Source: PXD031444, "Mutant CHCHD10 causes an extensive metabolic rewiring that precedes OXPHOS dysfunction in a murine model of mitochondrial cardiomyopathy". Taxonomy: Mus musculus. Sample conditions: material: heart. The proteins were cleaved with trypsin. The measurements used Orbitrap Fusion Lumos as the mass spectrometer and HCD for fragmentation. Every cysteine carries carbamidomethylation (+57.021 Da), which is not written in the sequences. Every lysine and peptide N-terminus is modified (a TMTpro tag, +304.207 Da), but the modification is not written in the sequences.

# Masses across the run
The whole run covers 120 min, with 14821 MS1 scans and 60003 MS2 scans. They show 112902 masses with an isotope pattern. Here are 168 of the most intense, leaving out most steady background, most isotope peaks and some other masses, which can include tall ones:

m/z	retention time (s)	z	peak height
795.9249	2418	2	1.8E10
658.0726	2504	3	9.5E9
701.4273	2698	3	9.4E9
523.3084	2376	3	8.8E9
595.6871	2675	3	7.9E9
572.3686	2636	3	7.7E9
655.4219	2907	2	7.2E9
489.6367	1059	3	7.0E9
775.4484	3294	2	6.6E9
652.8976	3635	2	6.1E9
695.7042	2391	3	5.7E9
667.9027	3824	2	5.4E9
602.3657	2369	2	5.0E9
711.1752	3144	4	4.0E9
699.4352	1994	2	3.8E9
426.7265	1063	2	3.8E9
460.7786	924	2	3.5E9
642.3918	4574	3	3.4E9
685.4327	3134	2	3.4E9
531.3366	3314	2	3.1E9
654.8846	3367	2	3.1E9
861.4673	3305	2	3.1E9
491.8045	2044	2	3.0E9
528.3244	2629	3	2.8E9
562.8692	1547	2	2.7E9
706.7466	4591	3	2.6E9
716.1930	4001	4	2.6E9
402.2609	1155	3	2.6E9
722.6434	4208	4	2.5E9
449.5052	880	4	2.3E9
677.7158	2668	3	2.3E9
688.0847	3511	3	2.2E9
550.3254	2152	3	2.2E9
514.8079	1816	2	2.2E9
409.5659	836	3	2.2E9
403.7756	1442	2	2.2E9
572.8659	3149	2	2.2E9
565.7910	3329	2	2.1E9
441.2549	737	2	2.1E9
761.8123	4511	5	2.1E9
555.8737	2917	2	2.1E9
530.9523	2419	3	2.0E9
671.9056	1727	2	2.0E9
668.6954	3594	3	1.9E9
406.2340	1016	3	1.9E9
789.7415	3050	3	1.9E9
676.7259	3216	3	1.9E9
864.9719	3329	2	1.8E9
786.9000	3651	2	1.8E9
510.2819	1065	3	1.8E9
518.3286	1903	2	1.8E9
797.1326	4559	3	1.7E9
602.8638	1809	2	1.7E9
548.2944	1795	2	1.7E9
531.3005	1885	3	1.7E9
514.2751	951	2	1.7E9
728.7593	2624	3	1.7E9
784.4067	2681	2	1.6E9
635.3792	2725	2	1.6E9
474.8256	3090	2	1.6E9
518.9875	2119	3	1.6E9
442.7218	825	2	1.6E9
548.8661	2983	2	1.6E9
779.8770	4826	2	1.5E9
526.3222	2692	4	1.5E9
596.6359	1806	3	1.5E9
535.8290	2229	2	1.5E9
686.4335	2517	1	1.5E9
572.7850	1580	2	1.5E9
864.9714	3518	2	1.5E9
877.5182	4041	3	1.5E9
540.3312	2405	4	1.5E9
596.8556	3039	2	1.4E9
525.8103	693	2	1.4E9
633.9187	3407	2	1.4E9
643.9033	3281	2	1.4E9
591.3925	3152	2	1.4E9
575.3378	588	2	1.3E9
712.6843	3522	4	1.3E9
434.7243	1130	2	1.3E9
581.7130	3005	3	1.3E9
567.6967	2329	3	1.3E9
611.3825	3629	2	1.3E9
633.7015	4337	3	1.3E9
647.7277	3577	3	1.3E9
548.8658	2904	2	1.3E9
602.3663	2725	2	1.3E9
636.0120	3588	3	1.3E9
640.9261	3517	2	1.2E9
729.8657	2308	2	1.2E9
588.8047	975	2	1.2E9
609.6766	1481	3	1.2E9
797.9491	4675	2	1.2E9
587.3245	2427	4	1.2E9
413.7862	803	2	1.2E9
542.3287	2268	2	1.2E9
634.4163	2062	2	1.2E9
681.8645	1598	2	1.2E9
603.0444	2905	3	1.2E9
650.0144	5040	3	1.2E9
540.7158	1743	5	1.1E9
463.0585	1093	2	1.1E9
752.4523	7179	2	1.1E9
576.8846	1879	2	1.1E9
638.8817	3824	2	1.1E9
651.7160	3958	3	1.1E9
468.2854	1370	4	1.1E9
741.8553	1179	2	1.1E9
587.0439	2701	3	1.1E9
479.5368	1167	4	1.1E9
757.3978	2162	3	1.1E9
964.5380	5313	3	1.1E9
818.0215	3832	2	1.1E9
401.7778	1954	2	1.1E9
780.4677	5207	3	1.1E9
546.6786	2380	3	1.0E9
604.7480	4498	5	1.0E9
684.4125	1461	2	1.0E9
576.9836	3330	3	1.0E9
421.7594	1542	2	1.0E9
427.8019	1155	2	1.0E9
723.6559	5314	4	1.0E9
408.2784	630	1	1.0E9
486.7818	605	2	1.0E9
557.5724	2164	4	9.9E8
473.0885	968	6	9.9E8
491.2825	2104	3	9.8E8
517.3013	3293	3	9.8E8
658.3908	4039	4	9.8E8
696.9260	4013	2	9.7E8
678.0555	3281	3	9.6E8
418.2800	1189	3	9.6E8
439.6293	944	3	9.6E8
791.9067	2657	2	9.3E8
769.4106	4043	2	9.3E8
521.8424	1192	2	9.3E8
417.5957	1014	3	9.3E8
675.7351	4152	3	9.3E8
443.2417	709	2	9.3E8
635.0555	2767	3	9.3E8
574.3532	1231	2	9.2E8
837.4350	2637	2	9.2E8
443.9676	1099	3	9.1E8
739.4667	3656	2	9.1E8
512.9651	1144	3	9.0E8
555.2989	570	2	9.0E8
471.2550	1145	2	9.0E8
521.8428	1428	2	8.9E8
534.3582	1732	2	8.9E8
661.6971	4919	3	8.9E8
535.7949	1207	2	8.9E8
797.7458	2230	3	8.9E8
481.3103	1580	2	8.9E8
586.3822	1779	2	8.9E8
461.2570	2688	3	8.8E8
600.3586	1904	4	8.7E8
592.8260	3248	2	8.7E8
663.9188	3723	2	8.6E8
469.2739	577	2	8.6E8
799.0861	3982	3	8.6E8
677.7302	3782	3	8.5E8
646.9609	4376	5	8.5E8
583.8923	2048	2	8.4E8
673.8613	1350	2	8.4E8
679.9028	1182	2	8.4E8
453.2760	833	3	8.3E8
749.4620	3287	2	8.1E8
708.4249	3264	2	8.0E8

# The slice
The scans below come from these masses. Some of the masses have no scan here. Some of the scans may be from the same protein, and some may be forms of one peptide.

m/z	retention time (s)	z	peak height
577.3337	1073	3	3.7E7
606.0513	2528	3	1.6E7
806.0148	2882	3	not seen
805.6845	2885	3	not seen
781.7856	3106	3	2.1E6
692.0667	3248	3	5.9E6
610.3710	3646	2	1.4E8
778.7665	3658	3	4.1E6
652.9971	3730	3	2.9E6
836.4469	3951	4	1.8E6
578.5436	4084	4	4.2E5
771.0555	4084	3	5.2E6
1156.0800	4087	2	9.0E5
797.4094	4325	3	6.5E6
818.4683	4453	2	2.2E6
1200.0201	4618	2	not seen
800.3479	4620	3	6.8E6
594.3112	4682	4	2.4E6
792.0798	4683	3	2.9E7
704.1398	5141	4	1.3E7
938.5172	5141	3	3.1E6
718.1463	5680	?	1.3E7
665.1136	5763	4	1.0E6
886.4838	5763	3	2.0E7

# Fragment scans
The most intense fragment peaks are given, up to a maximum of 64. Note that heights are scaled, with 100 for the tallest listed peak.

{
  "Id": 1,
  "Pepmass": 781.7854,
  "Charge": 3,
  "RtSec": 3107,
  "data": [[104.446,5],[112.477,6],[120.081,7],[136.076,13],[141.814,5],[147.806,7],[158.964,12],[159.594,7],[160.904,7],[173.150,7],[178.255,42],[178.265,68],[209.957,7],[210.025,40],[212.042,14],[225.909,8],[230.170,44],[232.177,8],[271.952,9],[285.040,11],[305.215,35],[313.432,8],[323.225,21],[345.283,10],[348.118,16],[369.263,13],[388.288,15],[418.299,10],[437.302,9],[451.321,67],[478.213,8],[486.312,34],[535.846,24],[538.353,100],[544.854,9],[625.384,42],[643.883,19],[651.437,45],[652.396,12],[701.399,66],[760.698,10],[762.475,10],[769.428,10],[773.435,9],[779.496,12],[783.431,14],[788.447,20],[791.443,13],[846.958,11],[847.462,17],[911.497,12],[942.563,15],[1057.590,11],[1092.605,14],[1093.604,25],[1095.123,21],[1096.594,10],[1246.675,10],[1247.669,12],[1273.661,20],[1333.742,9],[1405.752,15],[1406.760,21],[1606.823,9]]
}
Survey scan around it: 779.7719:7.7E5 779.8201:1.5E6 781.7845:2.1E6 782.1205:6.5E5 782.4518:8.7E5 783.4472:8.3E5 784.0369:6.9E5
Assignments: y1+ +K at 451.32, y2+ +S at 538.35, y3+ +L at 651.44, y4+ +Q at 779.50, y5+ +Y at 942.56, y6+ +D at 1057.59, y8+ +TD at 1273.66, y11+ +YAV at 1606.82, b1++ +K at 369.26, b3++ +YA at 486.31, b4++ +V at 535.85, b6++ +TD at 643.88, b7++ +D at 701.40, b9++ +YQ at 846.96, y4-NH3+ at 762.48, imm. Y at 136.08, tag ion at 305.22, b9++ isotope at 847.46
Ranking:
#1 KYAVTDDYQLSK	99%

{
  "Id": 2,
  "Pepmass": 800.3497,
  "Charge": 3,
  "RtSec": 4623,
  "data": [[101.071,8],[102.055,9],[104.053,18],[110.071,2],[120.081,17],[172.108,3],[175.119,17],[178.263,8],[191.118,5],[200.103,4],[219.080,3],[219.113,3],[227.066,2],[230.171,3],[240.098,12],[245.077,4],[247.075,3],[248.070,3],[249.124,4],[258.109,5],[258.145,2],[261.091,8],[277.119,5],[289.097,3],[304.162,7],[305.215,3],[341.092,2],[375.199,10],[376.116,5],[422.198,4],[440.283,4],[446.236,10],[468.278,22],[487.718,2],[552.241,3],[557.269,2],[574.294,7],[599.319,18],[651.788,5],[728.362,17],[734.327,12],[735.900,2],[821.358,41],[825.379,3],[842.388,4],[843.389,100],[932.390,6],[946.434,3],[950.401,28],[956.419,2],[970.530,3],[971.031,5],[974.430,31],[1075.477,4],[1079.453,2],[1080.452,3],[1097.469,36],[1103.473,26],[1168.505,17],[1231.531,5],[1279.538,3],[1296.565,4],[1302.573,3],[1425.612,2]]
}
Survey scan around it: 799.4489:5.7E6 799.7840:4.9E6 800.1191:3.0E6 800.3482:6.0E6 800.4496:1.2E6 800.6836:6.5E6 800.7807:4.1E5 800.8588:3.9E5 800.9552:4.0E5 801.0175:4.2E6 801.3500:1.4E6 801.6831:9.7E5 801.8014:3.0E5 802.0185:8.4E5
Assignments: y1+ +R at 175.12, y2+ +E at 304.16, y3+ +A at 375.20, y4+ +A at 446.24, y5+ +Q at 574.29, y6+ +C at 734.33, y7+ +S at 821.36, y8+ +E at 950.40, y9+ +F at 1097.47, y10+ +A at 1168.51, y11+ +Q at 1296.57, y12+ +E at 1425.61, b1+ +Y at 468.28, b2+ +M at 599.32, b3+ +E at 728.36, b4+ +D at 843.39, b5+ +M at 974.43, b6+ +E at 1103.47, b7+ +Q at 1231.53, b8+ +A at 1302.57, y5-NH3+ at 557.27, y8-H2O+ at 932.39, y9-H2O+ at 1079.45, y9-NH3+ at 1080.45, y11-NH3+ at 1279.54, b4-H2O+ at 825.38, b5-H2O+ at 956.42, a1+ at 440.28, a5+ at 946.43, a6+ at 1075.48, int. QA-CO at 172.11, int. AF-CO at 191.12, int. QA at 200.10, int. DM-CO at 219.08, int. AF at 219.11, int. ED-H2O at 227.07, int. EQ-H2O at 240.10, int. ED at 245.08, int. DM at 247.08, int. SC at 248.07, int. FE-CO at 249.12, int. EQ at 258.11, int. ME at 261.09, int. FE at 277.12, int. CQ at 289.10, int. MED at 376.12, imm. Q at 101.07, imm. E at 102.06, imm. M at 104.05, imm. F at 120.08, tag ion at 305.22
Ranking:
#1 YMEDMEQAFESCQAAER	99%

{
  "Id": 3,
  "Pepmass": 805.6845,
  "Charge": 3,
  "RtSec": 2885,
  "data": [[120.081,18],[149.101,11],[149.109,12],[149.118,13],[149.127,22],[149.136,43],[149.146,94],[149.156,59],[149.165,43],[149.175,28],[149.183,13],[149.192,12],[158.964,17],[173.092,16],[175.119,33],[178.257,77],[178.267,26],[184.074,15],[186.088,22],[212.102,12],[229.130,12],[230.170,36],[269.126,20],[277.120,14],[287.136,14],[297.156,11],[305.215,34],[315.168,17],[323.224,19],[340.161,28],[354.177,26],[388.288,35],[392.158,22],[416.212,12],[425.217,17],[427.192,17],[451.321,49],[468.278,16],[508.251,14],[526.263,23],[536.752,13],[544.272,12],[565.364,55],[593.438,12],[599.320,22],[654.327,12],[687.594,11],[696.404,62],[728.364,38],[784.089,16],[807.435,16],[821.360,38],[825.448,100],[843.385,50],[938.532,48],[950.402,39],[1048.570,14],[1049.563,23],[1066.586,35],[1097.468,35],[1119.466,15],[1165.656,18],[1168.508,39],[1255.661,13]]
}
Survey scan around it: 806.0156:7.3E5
Relative to scan 2, this peptide measures about 16.00 Da heavier. Recurring here: scan 2's b2+, b3+, b4+, y1+, y7+, y8+, y9+ and y10+. Shifted by that mass: scan 2's b6+ to 1119.47.
Assignments: y1+ +R at 175.12, y7+ at 821.36, y8+ +E at 950.40, y9+ +F at 1097.47, y10+ +A at 1168.51, b1+ +Y at 468.28, b2+ +M at 599.32, b3+ +E at 728.36, b4+ +D at 843.39, b6+ +M[+15.9949]E at 1119.47, y2-NH3+ at 287.14, imm. F at 120.08, tag ion at 305.22
Ranking:
#1 YMEDM[+15.9949]EQAFESCQAAER	99%

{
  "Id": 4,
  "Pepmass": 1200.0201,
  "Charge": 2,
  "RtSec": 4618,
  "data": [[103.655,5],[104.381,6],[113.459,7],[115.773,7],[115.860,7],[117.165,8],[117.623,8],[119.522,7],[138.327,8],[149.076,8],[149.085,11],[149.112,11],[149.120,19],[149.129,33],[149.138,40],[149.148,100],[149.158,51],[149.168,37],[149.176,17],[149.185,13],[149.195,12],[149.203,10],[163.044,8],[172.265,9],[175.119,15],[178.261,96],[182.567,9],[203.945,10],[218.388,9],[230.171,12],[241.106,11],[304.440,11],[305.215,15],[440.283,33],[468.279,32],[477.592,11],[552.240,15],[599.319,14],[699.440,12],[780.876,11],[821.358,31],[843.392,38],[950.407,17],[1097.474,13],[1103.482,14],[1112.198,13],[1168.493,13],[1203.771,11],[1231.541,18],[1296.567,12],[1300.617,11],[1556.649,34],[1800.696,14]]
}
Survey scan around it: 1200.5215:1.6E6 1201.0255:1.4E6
The same neutral mass as scan 2, in a different charge state and at about the same time. Recurring here: that scan's b6+, b7+, y1+, y7+, y8+, y9+, y10+ and y11+.
Assignments: y1+ +R at 175.12, y7+ at 821.36, y8+ +E at 950.41, y9+ +F at 1097.47, y10+ +A at 1168.49, y11+ +Q at 1296.57, y13+ +ME at 1556.65, y15+ +ED at 1800.70, b1+ +Y at 468.28, b2+ +M at 599.32, b4+ +ED at 843.39, b6+ +ME at 1103.48, b7+ +Q at 1231.54, a1+ at 440.28, tag ion at 305.22
Ranking:
#1 YMEDMEQAFESCQAAER	99%

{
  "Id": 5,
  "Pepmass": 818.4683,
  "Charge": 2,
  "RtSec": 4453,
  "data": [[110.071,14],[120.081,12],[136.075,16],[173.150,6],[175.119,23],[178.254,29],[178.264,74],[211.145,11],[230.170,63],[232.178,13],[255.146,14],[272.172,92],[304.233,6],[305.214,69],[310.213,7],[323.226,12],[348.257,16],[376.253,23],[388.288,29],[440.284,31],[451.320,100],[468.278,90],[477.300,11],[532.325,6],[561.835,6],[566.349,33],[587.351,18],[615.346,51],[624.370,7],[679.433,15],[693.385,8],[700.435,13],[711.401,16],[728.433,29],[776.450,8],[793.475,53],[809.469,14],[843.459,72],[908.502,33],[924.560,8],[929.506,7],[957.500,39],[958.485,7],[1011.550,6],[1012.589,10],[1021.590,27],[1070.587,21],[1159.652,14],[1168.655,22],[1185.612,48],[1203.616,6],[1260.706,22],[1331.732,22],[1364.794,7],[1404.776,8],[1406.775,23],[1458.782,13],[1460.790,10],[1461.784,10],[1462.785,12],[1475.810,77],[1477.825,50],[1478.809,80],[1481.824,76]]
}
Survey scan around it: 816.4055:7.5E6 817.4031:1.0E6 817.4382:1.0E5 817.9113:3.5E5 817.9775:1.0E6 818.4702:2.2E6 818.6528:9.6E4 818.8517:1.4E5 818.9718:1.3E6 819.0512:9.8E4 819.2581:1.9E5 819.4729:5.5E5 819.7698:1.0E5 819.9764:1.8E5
Assignments: y1+ +K at 451.32, y2+ +D at 566.35, y3+ +L at 679.43, y4+ +N at 793.48, y5+ +D at 908.50, y6+ +L at 1021.59, y7+ +F at 1168.66, b1+ +Y at 468.28, b2+ +F at 615.35, b3+ +L at 728.43, b4+ +D at 843.46, b5+ +N at 957.50, b6+ +L at 1070.59, b7+ +D at 1185.61, y4-NH3+ at 776.45, a1+ at 440.28, a2+ at 587.35, a3+ at 700.44, a5+ at 929.51, prec-H2O++ at 809.47, imm. F at 120.08, imm. Y at 136.08, tag ion at 305.21
Ranking:
#1 YFLDNLDK	99%

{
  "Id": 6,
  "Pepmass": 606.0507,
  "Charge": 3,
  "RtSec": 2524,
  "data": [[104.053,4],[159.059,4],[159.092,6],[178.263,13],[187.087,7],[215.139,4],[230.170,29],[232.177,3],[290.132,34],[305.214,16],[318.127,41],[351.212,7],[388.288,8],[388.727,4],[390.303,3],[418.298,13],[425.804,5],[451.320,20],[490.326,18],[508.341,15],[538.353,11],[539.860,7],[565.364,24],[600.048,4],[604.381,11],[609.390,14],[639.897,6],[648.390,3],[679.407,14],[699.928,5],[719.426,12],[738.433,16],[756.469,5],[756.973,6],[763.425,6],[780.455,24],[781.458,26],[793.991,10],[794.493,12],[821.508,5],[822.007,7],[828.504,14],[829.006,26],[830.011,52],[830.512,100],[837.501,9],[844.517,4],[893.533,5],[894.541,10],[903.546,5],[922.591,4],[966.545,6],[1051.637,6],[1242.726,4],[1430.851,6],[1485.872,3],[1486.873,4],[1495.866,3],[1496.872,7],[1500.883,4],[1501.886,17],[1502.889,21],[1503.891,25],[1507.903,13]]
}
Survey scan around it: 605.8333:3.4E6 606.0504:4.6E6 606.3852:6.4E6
Assignments: y1+ +K at 451.32, y2+ +S at 538.35, y3+ +A at 609.39, y4+ +E at 738.43, y5+ +V at 837.50, y6+ +E at 966.55, y7++ +K at 699.93, b1+ +L at 418.30, b2++ +K at 425.80, b3++ +E at 490.33, b4++ +V at 539.86, b5++ +E at 604.38, b6++ +A at 639.90, a1+ at 390.30, prec-H2O+++ at 600.05, tag ion at 305.21
Ranking:
#1 LKEVEASK	99%

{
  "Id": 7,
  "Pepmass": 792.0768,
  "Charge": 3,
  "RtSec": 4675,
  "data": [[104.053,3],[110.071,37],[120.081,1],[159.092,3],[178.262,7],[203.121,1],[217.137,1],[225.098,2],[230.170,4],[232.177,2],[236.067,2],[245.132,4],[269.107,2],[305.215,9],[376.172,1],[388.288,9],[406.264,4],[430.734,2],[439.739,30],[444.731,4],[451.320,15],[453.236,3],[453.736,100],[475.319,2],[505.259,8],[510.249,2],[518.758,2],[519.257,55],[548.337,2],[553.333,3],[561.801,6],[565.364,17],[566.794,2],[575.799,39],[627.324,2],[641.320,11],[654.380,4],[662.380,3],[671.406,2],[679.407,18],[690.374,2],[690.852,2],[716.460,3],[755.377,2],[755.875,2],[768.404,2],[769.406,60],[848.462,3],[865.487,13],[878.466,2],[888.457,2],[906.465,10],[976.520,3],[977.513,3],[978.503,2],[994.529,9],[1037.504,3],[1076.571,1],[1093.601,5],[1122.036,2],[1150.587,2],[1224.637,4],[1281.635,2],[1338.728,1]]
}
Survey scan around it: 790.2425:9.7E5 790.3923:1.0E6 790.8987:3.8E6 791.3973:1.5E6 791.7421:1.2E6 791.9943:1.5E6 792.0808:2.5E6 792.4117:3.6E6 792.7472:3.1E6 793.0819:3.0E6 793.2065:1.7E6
Assignments: y1+ +K at 451.32, y2+ +N at 565.36, y3+ +N at 679.41, y4+ +W at 865.49, y5+ +E at 994.53, y6+ +V at 1093.60, y7+ +M at 1224.64, b1+ +T at 406.26, b2+ +F at 553.33, b3+ +T at 654.38, b4+ +D at 769.41, b5+ +H at 906.47, b5++ at 453.74, b6+ +M at 1037.50, b6++ at 519.26, b7+ +L at 1150.59, b7++ at 575.80, b8+ +M at 1281.64, b8++ at 641.32, b9++ +V at 690.85, b10++ +E at 755.38, y2-NH3+ at 548.34, y3-NH3+ at 662.38, y4-NH3+ at 848.46, y5-H2O+ at 976.52, y6-NH3+ at 1076.57, b5-H2O+ at 888.46, b5-H2O++ at 444.73, b6-H2O++ at 510.25, b7-H2O++ at 566.79, a5+ at 878.47, int. ML-CO at 217.14, int. ML at 245.13, int. HM at 269.11, int. MLM at 376.17, imm. M at 104.05, imm. H at 110.07, imm. F at 120.08, imm. W at 159.09, tag ion at 305.22, b10++ isotope at 755.88
Ranking:
#1 TFTDHMLMVEWNNK	99%

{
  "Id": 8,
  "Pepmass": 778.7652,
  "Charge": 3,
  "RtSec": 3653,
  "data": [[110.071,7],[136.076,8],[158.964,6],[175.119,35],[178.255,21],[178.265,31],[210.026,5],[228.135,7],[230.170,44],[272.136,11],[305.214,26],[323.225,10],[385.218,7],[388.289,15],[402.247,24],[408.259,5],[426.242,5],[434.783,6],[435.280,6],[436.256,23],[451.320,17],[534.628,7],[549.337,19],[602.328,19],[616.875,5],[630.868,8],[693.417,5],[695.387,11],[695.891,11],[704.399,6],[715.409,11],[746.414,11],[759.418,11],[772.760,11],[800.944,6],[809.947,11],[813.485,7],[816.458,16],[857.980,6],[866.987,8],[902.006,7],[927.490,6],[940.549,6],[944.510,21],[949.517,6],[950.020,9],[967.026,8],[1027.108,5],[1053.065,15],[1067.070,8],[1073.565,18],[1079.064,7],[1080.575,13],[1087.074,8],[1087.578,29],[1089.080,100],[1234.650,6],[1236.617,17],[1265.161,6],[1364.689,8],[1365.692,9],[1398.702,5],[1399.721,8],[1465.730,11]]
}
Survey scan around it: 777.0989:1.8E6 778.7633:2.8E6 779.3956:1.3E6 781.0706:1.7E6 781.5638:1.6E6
Assignments: y1+ +R at 175.12, y3+ +LN at 402.25, y5+ +AE at 602.33, y6+ +L at 715.41, y7+ +T at 816.46, y8+ +Q at 944.51, y9+ +E at 1073.57, y10+ +Y at 1236.62, y11+ +Q at 1364.69, y12+ +T at 1465.73, y13++ +K at 949.52, b1+ +M at 436.26, b2++ +K at 434.78, b4++ +TQ at 549.34, b5++ +Y at 630.87, b6++ +E at 695.39, b7++ +Q at 759.42, b8++ +T at 809.95, b10++ +LA at 902.01, y2-NH3+ at 272.14, y3-NH3+ at 385.22, y8-NH3+ at 927.49, b8-H2O++ at 800.94, b9-NH3++ at 857.98, a1+ at 408.26, prec-NH3+++ at 772.76, int. LN at 228.14, imm. Y at 136.08, tag ion at 305.21, b6++ isotope at 695.89, y13++ isotope at 950.02, y11+ isotope at 1365.69
Ranking:
#1 MKTQYEQTLAELNR isolated at M+1	99%

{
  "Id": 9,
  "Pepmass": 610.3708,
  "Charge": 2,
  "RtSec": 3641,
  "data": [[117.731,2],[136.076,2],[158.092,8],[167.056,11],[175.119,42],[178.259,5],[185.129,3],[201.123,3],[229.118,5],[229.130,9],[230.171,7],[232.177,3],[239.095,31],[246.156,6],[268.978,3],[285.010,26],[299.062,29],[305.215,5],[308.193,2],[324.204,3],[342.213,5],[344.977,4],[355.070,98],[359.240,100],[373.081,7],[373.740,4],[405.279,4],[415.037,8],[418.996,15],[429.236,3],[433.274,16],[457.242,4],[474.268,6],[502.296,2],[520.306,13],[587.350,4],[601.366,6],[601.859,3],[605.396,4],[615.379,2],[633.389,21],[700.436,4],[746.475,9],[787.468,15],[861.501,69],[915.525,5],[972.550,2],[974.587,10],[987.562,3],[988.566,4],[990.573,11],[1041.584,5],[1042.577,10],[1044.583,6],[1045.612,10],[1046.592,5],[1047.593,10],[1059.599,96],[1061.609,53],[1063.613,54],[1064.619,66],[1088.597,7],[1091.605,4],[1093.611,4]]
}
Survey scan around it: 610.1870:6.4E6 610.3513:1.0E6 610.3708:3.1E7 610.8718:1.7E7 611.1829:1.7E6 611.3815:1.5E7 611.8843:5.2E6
Assignments: y1+ +R at 175.12, y2+ +A at 246.16, y3+ +L at 359.24, y4+ +D at 474.27, y5+ +L at 587.35, y6+ +L at 700.44, y7+ +S at 787.47, b1+ +Q at 433.27, b2+ +S at 520.31, b3+ +L at 633.39, b4+ +L at 746.48, b5+ +D at 861.50, b6+ +L at 974.59, y1-NH3+ at 158.09, y2-NH3+ at 229.13, y3-NH3+ at 342.21, y4-NH3+ at 457.24, b2-H2O+ at 502.30, b3-H2O+ at 615.38, a1+ at 405.28, a3+ at 605.40, prec-H2O++ at 601.37, prec-NH3++ at 601.86, int. SLLD at 429.24, tag ion at 305.22
Ranking:
#1 QSLLDLAR	99%

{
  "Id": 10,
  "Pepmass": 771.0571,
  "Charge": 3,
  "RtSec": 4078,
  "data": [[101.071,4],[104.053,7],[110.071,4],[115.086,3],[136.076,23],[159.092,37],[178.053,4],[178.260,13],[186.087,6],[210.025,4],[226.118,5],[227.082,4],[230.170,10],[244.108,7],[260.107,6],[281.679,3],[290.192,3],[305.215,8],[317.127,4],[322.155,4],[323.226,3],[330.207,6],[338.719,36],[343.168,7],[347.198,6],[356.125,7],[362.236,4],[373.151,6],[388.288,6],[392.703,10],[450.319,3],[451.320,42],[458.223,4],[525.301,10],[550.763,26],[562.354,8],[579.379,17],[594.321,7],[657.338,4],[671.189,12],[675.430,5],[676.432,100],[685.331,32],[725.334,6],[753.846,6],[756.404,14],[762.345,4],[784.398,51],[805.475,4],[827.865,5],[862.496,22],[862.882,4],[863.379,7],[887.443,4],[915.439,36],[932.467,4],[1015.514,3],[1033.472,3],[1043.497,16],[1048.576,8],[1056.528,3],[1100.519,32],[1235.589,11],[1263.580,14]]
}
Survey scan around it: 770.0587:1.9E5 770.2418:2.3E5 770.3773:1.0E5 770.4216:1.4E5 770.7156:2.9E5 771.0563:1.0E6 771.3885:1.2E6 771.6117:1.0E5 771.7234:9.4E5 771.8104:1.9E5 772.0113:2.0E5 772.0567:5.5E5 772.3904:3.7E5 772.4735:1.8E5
Assignments: y1+ +K at 451.32, y2+ +Q at 579.38, y2++ at 290.19, y3+ +P at 676.43, y3++ at 338.72, y4+ +E at 805.48, y5+ +G at 862.50, y6+ +W at 1048.58, b1+ +G at 362.24, b2+ +Y at 525.30, b3+ +C at 685.33, b4+ +V at 784.40, b5+ +M at 915.44, b6+ +Q at 1043.50, b7+ +G at 1100.52, b8+ +Y at 1263.58, y2-NH3+ at 562.35, y2-NH3++ at 281.68, y3-NH3++ at 330.21, a3+ at 657.34, a4+ at 756.40, a5+ at 887.44, a8+ at 1235.59, int. QG at 186.09, int. PQ at 226.12, int. WG at 244.11, int. CV at 260.11, int. MQG at 317.13, int. WGE at 373.15, imm. Q at 101.07, imm. M at 104.05, imm. Y at 136.08, imm. W at 159.09, tag ion at 305.22
Ranking:
#1 GYCVMQGYWGEPQK	99%

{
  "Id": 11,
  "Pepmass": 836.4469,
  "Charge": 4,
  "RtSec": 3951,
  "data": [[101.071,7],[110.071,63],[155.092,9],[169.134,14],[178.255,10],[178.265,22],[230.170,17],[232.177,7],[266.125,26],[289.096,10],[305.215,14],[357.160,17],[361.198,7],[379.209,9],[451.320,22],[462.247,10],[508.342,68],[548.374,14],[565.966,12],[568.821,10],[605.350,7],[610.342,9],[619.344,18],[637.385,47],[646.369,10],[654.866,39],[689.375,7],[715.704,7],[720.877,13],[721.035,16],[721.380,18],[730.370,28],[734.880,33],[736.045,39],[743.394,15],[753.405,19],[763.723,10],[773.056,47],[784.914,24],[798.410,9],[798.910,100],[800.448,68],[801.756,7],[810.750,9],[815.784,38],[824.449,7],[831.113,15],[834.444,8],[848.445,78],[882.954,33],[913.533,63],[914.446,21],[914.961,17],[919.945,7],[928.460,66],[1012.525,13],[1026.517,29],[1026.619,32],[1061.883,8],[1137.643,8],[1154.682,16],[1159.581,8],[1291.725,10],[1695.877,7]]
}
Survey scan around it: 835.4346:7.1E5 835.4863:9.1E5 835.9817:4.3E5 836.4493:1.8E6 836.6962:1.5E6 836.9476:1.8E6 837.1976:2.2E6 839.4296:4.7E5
Assignments: y1+ +K at 451.32, y2+ +G at 508.34, y3+ +E at 637.39, y4+ +Y at 800.45, y5+ +L at 913.53, y6+ +I at 1026.62, y7+ +Q at 1154.68, y8+ +H at 1291.73, y8++ at 646.37, y11++ +CPV at 824.45, b8++ at 568.82, b9++ +T at 619.34, b10++ +A at 654.87, b11++ +C at 734.88, b12++ +Q at 798.91, b13+ +V at 1695.88, b13++ at 848.45, b14++ +C at 928.46, b16++ +PV at 1026.52, b17+++ +H at 730.37, b18+++ +Q at 773.06, b19+++ +I at 810.75, y7-NH3+ at 1137.64, b9-H2O++ at 610.34, b14-NH3++ at 919.95, int. HQ at 266.13, int. CQ at 289.10, int. VCP at 357.16, int. HQI at 379.21, int. PVHQ at 462.25, imm. Q at 101.07, imm. H at 110.07, tag ion at 305.22
Ranking:
#1 VREVFGSGTACQVCPVHQILYEGK	99%

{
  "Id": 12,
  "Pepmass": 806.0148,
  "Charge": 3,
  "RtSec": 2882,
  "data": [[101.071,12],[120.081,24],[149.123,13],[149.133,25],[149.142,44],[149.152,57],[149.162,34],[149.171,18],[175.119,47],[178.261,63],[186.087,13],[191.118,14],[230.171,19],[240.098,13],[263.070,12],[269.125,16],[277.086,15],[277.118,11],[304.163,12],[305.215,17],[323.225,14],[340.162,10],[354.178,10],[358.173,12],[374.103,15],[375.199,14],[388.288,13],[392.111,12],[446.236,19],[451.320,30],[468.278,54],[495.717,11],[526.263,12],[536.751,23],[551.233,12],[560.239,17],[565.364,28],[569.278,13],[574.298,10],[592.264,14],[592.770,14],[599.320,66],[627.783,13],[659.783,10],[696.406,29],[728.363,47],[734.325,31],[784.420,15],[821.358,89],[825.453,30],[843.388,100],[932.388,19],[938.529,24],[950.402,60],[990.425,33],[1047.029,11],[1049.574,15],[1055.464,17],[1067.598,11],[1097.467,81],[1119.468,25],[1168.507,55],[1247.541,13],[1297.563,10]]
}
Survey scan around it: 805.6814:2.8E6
Assignments: y1+ +R at 175.12, y2+ +E at 304.16, y3+ +A at 375.20, y4+ +A at 446.24, y5+ +Q at 574.30, y6+ +C at 734.33, y7+ +S at 821.36, y8+ +E at 950.40, y9+ +F at 1097.47, y10+ +A at 1168.51, b1+ +Y at 468.28, b2+ +M at 599.32, b3+ +E at 728.36, b4+ +D at 843.39, b5+ +M[+15.9949] at 990.43, b6+ +E at 1119.47, y3-NH3+ at 358.17, y8-H2O+ at 932.39, b6-CH4SO+ at 1055.46, int. DM[+15.9949] at 263.07, int. M[+15.9949]E at 277.09, int. FE at 277.12, int. EDM[+15.9949]-H2O at 374.10, int. EDM[+15.9949] at 392.11, imm. Q at 101.07, imm. F at 120.08, tag ion at 305.22
Ranking:
#1 YMEDM[+15.9949]EQAFESCQAAER isolated at M+1	99%

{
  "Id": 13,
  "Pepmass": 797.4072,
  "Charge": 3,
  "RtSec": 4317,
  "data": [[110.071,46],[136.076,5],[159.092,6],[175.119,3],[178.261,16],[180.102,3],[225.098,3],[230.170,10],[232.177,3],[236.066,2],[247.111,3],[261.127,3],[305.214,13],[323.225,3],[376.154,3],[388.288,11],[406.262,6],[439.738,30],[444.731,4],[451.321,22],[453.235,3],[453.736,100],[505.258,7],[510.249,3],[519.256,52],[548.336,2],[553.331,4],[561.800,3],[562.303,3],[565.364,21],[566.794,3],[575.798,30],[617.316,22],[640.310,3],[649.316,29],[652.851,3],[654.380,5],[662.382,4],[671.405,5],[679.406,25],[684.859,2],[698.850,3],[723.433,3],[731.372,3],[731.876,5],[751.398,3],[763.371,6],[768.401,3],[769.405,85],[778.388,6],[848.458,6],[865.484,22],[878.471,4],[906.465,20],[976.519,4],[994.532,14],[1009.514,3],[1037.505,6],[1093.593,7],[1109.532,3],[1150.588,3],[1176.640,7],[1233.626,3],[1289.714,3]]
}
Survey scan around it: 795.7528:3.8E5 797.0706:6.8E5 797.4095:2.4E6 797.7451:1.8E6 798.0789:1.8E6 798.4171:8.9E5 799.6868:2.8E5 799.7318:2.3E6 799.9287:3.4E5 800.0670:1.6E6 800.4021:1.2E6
Relative to scan 7, this peptide measures about 15.99 Da heavier. Recurring here: that scan's b7+, b7++, y1+, y2+, y3+, y4+, y5+ and y6+. Moved by the same mass, divided by the ion's charge: that scan's b8++ to 649.32, b9++ to 698.85, b10++ to 763.37.
Assignments: y1+ +K at 451.32, y2+ +N at 565.36, y3+ +N at 679.41, y4+ +W at 865.48, y5+ +E at 994.53, y6+ +V at 1093.59, b1+ +T at 406.26, b2+ +F at 553.33, b3+ +T at 654.38, b4+ +D at 769.41, b5+ +H at 906.47, b5++ at 453.74, b6+ +M at 1037.51, b6++ at 519.26, b7+ +L at 1150.59, b7++ at 575.80, b8++ +M[+15.9949] at 649.32, b9++ +V at 698.85, b10++ +E at 763.37, y2-NH3+ at 548.34, y3-NH3+ at 662.38, y4-NH3+ at 848.46, y5-H2O+ at 976.52, y7-CH4SO+ at 1176.64, y8-CH4SO+ at 1289.71, b4-H2O+ at 751.40, b5-H2O++ at 444.73, b6-H2O++ at 510.25, b7-H2O++ at 566.79, b8-CH4SO+ at 1233.63, b8-H2O++ at 640.31, a5+ at 878.47, a6+ at 1009.51, int. M[+15.9949]V at 247.11, int. LM[+15.9949] at 261.13, int. M[+15.9949]VE at 376.15, imm. H at 110.07, imm. W at 159.09, tag ion at 305.21
Ranking:
#1 TFTDHMLM[+15.9949]VEWNNK	99%

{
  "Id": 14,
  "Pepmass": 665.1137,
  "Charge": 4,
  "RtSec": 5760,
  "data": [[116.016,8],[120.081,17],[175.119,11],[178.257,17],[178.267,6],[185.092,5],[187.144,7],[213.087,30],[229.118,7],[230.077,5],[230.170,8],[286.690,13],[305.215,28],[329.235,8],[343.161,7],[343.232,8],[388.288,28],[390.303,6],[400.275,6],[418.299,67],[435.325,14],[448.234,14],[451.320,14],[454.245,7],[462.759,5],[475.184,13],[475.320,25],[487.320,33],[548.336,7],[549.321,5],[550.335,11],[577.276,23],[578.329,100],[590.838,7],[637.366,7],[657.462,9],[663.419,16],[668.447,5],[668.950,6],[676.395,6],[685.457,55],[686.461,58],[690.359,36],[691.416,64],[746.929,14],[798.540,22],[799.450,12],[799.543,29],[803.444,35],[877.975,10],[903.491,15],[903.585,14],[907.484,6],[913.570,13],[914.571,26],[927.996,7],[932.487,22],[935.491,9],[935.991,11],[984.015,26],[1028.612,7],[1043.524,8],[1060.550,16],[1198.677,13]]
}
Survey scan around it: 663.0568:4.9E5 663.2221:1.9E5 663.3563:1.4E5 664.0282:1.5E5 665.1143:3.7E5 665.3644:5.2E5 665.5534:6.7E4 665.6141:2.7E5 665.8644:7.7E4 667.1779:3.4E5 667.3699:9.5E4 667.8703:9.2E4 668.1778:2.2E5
Assignments: y1+ +R at 175.12, y3+ +CI at 448.23, y4+ +E at 577.28, y5+ +L at 690.36, y6+ +L at 803.44, y7+ +E at 932.49, y8+ +Q at 1060.55, y9++ +K at 746.93, y11++ +FD at 877.98, y12++ +D at 935.49, y13++ +P at 984.02, b1+ +L at 418.30, b2+ +C at 578.33, b3+ +L at 691.42, b5+ +PD at 903.49, b8++ +FDK at 799.45, b10++ +QE at 928.00, y8-NH3+ at 1043.52, a1+ at 390.30, a2+ at 550.34, a3+ at 663.42, int. PD-CO at 185.09, int. PD at 213.09, int. PDFD at 475.18, int. DK at 548.34, int. DKQ at 676.40, int. PDFDK at 907.48, imm. F at 120.08, tag ion at 305.22, y12++ isotope at 935.99
Ranking:
#1 LCLPDFDKQELLECIR	99%

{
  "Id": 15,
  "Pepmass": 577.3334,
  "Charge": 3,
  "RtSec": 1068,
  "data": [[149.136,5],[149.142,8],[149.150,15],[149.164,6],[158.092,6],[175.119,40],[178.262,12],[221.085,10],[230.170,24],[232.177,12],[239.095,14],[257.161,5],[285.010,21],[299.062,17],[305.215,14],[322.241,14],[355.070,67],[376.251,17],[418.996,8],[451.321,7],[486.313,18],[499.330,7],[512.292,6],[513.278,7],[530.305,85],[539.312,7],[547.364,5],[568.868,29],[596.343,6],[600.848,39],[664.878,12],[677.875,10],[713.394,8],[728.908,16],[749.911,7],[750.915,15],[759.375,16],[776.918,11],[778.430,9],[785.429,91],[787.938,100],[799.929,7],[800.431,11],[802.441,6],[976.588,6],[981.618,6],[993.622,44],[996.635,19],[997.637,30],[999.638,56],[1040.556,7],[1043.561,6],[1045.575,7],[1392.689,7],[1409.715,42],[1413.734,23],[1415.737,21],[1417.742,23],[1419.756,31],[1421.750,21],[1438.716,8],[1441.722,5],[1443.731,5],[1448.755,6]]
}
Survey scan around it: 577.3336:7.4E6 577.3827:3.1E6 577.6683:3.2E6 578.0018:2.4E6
Assignments: y1+ +R at 175.12, y4+ +QQV at 530.31, y7+ +GGD at 759.38, y8++ +K at 596.34, y9++ +Y at 677.88, b1+ +A at 376.25, b2+ +Y at 539.31, b3++ +K at 486.31, b6++ +GGD at 600.85, b7++ +Q at 664.88, b8++ +Q at 728.91, y1-NH3+ at 158.09, y2-NH3+ at 257.16, y4-H2O+ at 512.29, y4-NH3+ at 513.28, tag ion at 305.22
Ranking:
#1 AYKGGDQQVR	99%

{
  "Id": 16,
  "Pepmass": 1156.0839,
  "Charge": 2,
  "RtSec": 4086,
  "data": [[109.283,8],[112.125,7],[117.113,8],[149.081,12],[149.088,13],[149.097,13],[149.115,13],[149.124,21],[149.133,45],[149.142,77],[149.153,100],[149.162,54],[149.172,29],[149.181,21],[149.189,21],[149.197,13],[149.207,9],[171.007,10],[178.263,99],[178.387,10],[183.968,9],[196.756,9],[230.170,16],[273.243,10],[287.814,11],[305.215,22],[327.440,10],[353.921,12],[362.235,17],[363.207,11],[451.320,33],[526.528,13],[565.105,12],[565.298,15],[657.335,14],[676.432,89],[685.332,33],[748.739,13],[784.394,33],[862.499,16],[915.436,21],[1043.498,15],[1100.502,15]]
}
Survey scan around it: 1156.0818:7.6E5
The same neutral mass as scan 10, at another charge and at about the same time. Recurring here: scan 10's b3+, b4+, b5+, b6+, b7+, y1+, y3+ and y5+.
Assignments: y1+ +K at 451.32, y3+ +PQ at 676.43, y5+ +GE at 862.50, b1+ +G at 362.24, b3+ +YC at 685.33, b4+ +V at 784.39, b5+ +M at 915.44, b6+ +Q at 1043.50, b7+ +G at 1100.50, a3+ at 657.34, tag ion at 305.22
Ranking:
#1 GYCVMQGYWGEPQK	99%

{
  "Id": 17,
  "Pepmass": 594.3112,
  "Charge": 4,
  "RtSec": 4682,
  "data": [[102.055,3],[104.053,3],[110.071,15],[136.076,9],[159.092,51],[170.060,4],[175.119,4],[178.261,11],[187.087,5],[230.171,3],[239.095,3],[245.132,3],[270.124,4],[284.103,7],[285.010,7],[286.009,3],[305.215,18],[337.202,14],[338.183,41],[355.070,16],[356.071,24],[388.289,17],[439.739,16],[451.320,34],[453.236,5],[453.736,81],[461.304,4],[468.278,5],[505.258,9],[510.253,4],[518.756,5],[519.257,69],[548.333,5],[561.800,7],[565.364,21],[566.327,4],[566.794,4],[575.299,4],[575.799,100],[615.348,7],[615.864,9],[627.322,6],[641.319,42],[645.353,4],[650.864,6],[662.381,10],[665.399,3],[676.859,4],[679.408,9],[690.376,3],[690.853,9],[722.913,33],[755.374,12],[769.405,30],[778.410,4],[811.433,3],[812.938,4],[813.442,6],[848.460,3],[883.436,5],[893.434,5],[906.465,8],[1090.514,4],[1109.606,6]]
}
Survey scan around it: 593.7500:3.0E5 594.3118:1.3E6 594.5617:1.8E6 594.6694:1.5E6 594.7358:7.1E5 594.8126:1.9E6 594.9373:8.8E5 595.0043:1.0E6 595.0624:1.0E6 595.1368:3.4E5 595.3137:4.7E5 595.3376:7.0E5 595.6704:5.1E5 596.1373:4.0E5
Same neutral mass as scan 7, at another charge and at about the same time. Recurring here: scan 7's b6++, b7++, b8++, b9++, b10++, y1+, y2+ and y3+.
Assignments: y1+ +K at 451.32, y2+ +N at 565.36, y3+ +N at 679.41, b4+ at 769.41, b5+ +H at 906.47, b5++ at 453.74, b6++ +M at 519.26, b7++ +L at 575.80, b8++ +M at 641.32, b9++ +V at 690.85, b10++ +E at 755.37, y2-NH3+ at 548.33, y3-NH3+ at 662.38, y4-NH3+ at 848.46, b6-H2O++ at 510.25, b7-H2O++ at 566.79, int. ML at 245.13, imm. E at 102.06, imm. M at 104.05, imm. H at 110.07, imm. W at 159.09, tag ion at 305.22
Ranking:
#1 TFTDHMLMVEWNNK	99%

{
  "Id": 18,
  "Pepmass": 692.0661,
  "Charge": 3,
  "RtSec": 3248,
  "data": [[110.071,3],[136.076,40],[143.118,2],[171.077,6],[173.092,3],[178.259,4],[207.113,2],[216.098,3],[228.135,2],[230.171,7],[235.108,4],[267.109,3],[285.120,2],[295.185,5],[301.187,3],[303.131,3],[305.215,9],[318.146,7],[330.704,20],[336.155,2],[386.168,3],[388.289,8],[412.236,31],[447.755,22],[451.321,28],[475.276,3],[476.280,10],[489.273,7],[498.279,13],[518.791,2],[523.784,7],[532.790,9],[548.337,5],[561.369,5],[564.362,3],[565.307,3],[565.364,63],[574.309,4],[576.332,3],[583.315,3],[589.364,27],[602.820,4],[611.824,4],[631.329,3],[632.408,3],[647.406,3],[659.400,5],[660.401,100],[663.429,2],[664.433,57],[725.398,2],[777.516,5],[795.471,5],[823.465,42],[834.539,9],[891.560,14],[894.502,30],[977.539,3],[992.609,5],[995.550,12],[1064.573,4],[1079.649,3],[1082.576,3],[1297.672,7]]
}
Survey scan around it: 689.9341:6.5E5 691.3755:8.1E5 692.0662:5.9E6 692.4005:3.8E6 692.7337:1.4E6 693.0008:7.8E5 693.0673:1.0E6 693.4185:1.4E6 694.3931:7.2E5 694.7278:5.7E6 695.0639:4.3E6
Assignments: y1+ +K at 451.32, y2+ +N at 565.36, y3+ +V at 664.43, y4+ +I at 777.52, y5+ +G at 834.54, y6+ +G at 891.56, y7+ +T at 992.61, y8+ +S at 1079.65, b2+ +GN at 476.28, b3+ +L at 589.36, b4+ +A at 660.40, b5+ +Y at 823.47, b6+ +A at 894.50, b7+ +T at 995.55, b8+ +S at 1082.58, b11+ +TGG at 1297.67, y2-NH3+ at 548.34, y3-NH3+ at 647.41, b7-H2O+ at 977.54, b8-H2O+ at 1064.57, a3+ at 561.37, a4+ at 632.41, a5+ at 795.47, int. AT at 173.09, int. AY-CO at 207.11, int. TGG at 216.10, int. NL at 228.14, int. AY at 235.11, int. STGG at 303.13, int. YAT-H2O at 318.15, int. YAT at 336.16, imm. Y at 136.08, tag ion at 305.22
Ranking:
#1 GNLAYATSTGGIVNK	99%

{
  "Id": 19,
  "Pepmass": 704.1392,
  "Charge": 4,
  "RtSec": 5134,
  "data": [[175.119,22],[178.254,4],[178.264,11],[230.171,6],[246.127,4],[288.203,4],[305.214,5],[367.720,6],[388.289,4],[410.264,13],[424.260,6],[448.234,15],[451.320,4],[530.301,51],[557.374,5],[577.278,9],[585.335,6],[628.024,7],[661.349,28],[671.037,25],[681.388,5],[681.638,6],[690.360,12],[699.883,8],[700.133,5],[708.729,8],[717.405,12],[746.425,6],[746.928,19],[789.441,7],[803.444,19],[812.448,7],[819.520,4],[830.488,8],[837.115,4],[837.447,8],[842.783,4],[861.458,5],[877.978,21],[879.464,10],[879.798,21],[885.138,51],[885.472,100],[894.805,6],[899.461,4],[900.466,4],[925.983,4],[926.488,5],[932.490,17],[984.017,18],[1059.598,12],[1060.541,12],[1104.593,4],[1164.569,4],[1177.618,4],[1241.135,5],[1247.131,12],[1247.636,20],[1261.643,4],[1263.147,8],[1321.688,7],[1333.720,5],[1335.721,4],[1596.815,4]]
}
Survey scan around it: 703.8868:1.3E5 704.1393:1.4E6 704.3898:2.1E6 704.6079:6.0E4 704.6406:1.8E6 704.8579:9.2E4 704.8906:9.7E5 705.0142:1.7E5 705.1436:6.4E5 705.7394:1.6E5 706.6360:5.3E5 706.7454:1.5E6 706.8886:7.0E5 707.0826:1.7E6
Relative to scan 14, this peptide measures about 156.10 Da heavier. Recurring here: that scan's y4+, y5+, y6+, y7+, y8+, y9++, y11++ and y13++. Moved by the same mass: that scan's b5+ to 1059.60 (b6+ here).
Assignments: y1+ +R at 175.12, y2+ +I at 288.20, y3+ +C at 448.23, y4+ +E at 577.28, y5+ +L at 690.36, y6+ +L at 803.44, y7+ +E at 932.49, y8+ +Q at 1060.54, y9++ +K at 746.93, y11++ +FD at 877.98, y13++ +PD at 984.02, b3++ +RLC at 367.72, b4++ +L at 424.26, b6+ +PD at 1059.60, b6++ at 530.30, b8+ +FD at 1321.69, b8++ at 661.35, b9+++ +K at 585.34, b10+++ +Q at 628.02, b11+++ +E at 671.04, b12+++ +L at 708.73, b13+++ +L at 746.43, b14+++ +E at 789.44, b15+++ +C at 842.78, y12-H2O++ at 926.49, b2-NH3+ at 557.37, b3-NH3+ at 717.41, b4-NH3+ at 830.49, prec-NH3++++ at 699.88, tag ion at 305.21, prec-NH3++++ isotope at 700.13
Ranking:
#1 RLCLPDFDKQELLECIR	99%

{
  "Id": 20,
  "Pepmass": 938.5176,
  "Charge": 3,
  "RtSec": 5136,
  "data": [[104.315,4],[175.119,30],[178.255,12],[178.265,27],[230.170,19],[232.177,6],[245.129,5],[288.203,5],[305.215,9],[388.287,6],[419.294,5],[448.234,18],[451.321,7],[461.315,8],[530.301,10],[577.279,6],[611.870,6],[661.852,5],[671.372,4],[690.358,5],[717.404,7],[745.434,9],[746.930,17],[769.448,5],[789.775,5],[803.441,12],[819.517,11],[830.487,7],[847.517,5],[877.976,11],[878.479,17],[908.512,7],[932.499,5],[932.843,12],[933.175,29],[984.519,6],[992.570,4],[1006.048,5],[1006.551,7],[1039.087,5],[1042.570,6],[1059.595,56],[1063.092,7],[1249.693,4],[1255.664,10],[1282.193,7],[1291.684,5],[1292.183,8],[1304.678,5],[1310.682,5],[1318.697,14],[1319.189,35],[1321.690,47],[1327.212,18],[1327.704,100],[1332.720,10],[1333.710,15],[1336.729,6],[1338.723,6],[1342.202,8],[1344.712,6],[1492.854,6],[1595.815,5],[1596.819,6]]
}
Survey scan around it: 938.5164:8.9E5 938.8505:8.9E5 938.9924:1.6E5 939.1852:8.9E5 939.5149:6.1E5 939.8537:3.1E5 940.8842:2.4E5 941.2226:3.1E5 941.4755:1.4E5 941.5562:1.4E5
The same neutral mass as scan 19, at another charge and at about the same time. The peaks in common include scan 19's y2+, y3+, y4+, y5+, y6+, y7+, y9++ and y11++.
Assignments: y1+ +R at 175.12, y2+ +I at 288.20, y3+ +C at 448.23, y4+ +E at 577.28, y5+ +L at 690.36, y6+ +L at 803.44, y7+ +E at 932.50, y9+ +KQ at 1492.85, y9++ at 746.93, y11++ +FD at 877.98, b1+ +R at 461.32, b4+ +LCL at 847.52, b6+ +PD at 1059.60, b6++ at 530.30, b8+ +FD at 1321.69, b11++ +KQE at 1006.05, b3-NH3+ at 717.40, b4-NH3+ at 830.49, b6-NH3+ at 1042.57, b8-NH3+ at 1304.68, a4+ at 819.52, prec-NH3+++ at 932.84, tag ion at 305.22, y11++ isotope at 878.48, prec-NH3+++ isotope at 933.18, b11++ isotope at 1006.55
Ranking:
#1 RLCLPDFDKQELLECIR	99%

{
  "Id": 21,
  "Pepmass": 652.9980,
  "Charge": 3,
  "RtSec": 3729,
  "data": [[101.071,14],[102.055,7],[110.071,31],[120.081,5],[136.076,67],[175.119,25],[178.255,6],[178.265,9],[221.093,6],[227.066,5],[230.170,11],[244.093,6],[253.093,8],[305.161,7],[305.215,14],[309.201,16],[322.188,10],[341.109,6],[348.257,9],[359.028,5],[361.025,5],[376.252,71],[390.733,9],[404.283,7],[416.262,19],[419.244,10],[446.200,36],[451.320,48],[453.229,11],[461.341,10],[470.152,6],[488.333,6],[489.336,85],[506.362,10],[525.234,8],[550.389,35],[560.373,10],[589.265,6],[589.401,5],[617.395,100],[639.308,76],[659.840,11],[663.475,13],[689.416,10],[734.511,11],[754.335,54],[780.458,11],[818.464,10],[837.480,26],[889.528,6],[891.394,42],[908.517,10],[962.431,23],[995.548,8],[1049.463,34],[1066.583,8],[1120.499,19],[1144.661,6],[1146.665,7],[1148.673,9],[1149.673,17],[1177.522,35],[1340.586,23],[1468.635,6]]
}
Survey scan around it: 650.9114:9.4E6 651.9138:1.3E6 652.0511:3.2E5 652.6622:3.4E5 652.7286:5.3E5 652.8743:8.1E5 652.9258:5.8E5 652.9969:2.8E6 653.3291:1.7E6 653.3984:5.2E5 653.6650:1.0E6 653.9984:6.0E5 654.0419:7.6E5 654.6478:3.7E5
Assignments: y1+ +R at 175.12, y2+ +F at 322.19, y3+ +M at 453.23, y4+ +W at 639.31, y5+ +D at 754.34, y6+ +H at 891.39, y6++ at 446.20, y7+ +A at 962.43, y8+ +S at 1049.46, y8++ at 525.23, y9+ +A at 1120.50, y10+ +G at 1177.52, y10++ at 589.27, y11+ +Y at 1340.59, y12+ +Q at 1468.64, b1+ +A at 376.25, b2+ +I at 489.34, b3+ +Q at 617.40, b4+ +Y at 780.46, b5+ +G at 837.48, b6+ +A at 908.52, b7+ +S at 995.55, b8+ +A at 1066.58, b10++ +HD at 659.84, y2-NH3+ at 305.16, a1+ at 348.26, a2+ at 461.34, a3+ at 589.40, int. YG at 221.09, int. HD at 253.09, imm. Q at 101.07, imm. H at 110.07, imm. F at 120.08, imm. Y at 136.08, tag ion at 305.22
Ranking:
#1 AIQYGASAHDWMFR	99%

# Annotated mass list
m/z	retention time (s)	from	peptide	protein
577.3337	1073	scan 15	AYKGGDQQVR	Bcat2
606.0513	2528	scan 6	LKEVEASK	Pacsin3
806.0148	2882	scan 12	YMEDM[+15.9949]EQAFESCQAAER isolated at M+1	Pacsin3
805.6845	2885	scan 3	YMEDM[+15.9949]EQAFESCQAAER	Pacsin3
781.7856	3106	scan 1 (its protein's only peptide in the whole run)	KYAVTDDYQLSK	Mapkapk3 (rests on one peptide)
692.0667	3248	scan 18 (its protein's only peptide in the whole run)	GNLAYATSTGGIVNK	Asrgl1 (rests on one peptide)
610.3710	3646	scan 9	QSLLDLAR	Bcat2
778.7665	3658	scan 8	MKTQYEQTLAELNR isolated at M+1	Pacsin3
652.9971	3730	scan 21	AIQYGASAHDWMFR	Bcat2
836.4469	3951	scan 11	VREVFGSGTACQVCPVHQILYEGK	Bcat2
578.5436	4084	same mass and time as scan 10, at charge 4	GYCVMQGYWGEPQK	Acsf2
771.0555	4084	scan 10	GYCVMQGYWGEPQK	Acsf2
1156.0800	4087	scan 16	GYCVMQGYWGEPQK	Acsf2
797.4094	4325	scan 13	TFTDHMLM[+15.9949]VEWNNK	Bcat2
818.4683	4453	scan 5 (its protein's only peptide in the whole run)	YFLDNLDK	Gna13 (rests on one peptide)
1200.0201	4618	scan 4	YMEDMEQAFESCQAAER	Pacsin3
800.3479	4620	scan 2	YMEDMEQAFESCQAAER	Pacsin3
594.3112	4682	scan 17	TFTDHMLMVEWNNK	Bcat2
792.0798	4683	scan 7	TFTDHMLMVEWNNK	Bcat2
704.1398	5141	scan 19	RLCLPDFDKQELLECIR	Bcat2
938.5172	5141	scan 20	RLCLPDFDKQELLECIR	Bcat2
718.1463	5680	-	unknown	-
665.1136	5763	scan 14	LCLPDFDKQELLECIR	Bcat2
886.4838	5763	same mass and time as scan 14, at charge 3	LCLPDFDKQELLECIR	Bcat2

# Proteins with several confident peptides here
- Scans 2, 3, 4, 6, 8 and 12: 3 peptides of Protein kinase C and casein kinase II substrate protein 3 (Pacsin3, Q99JB8). These scans cover residues 147-154, 202-215 and 220-236 of its 424 residues.
- Scans 7, 9, 11, 13, 14, 15, 17, 19, 20 and 21: 7 peptides of Branched-chain-amino-acid aminotransferase, mitochondrial (Bcat2, O35855). These scans cover residues 60-73, 108-117, 134-150, 300-307, 333-356 and 379-392 of its 393 residues.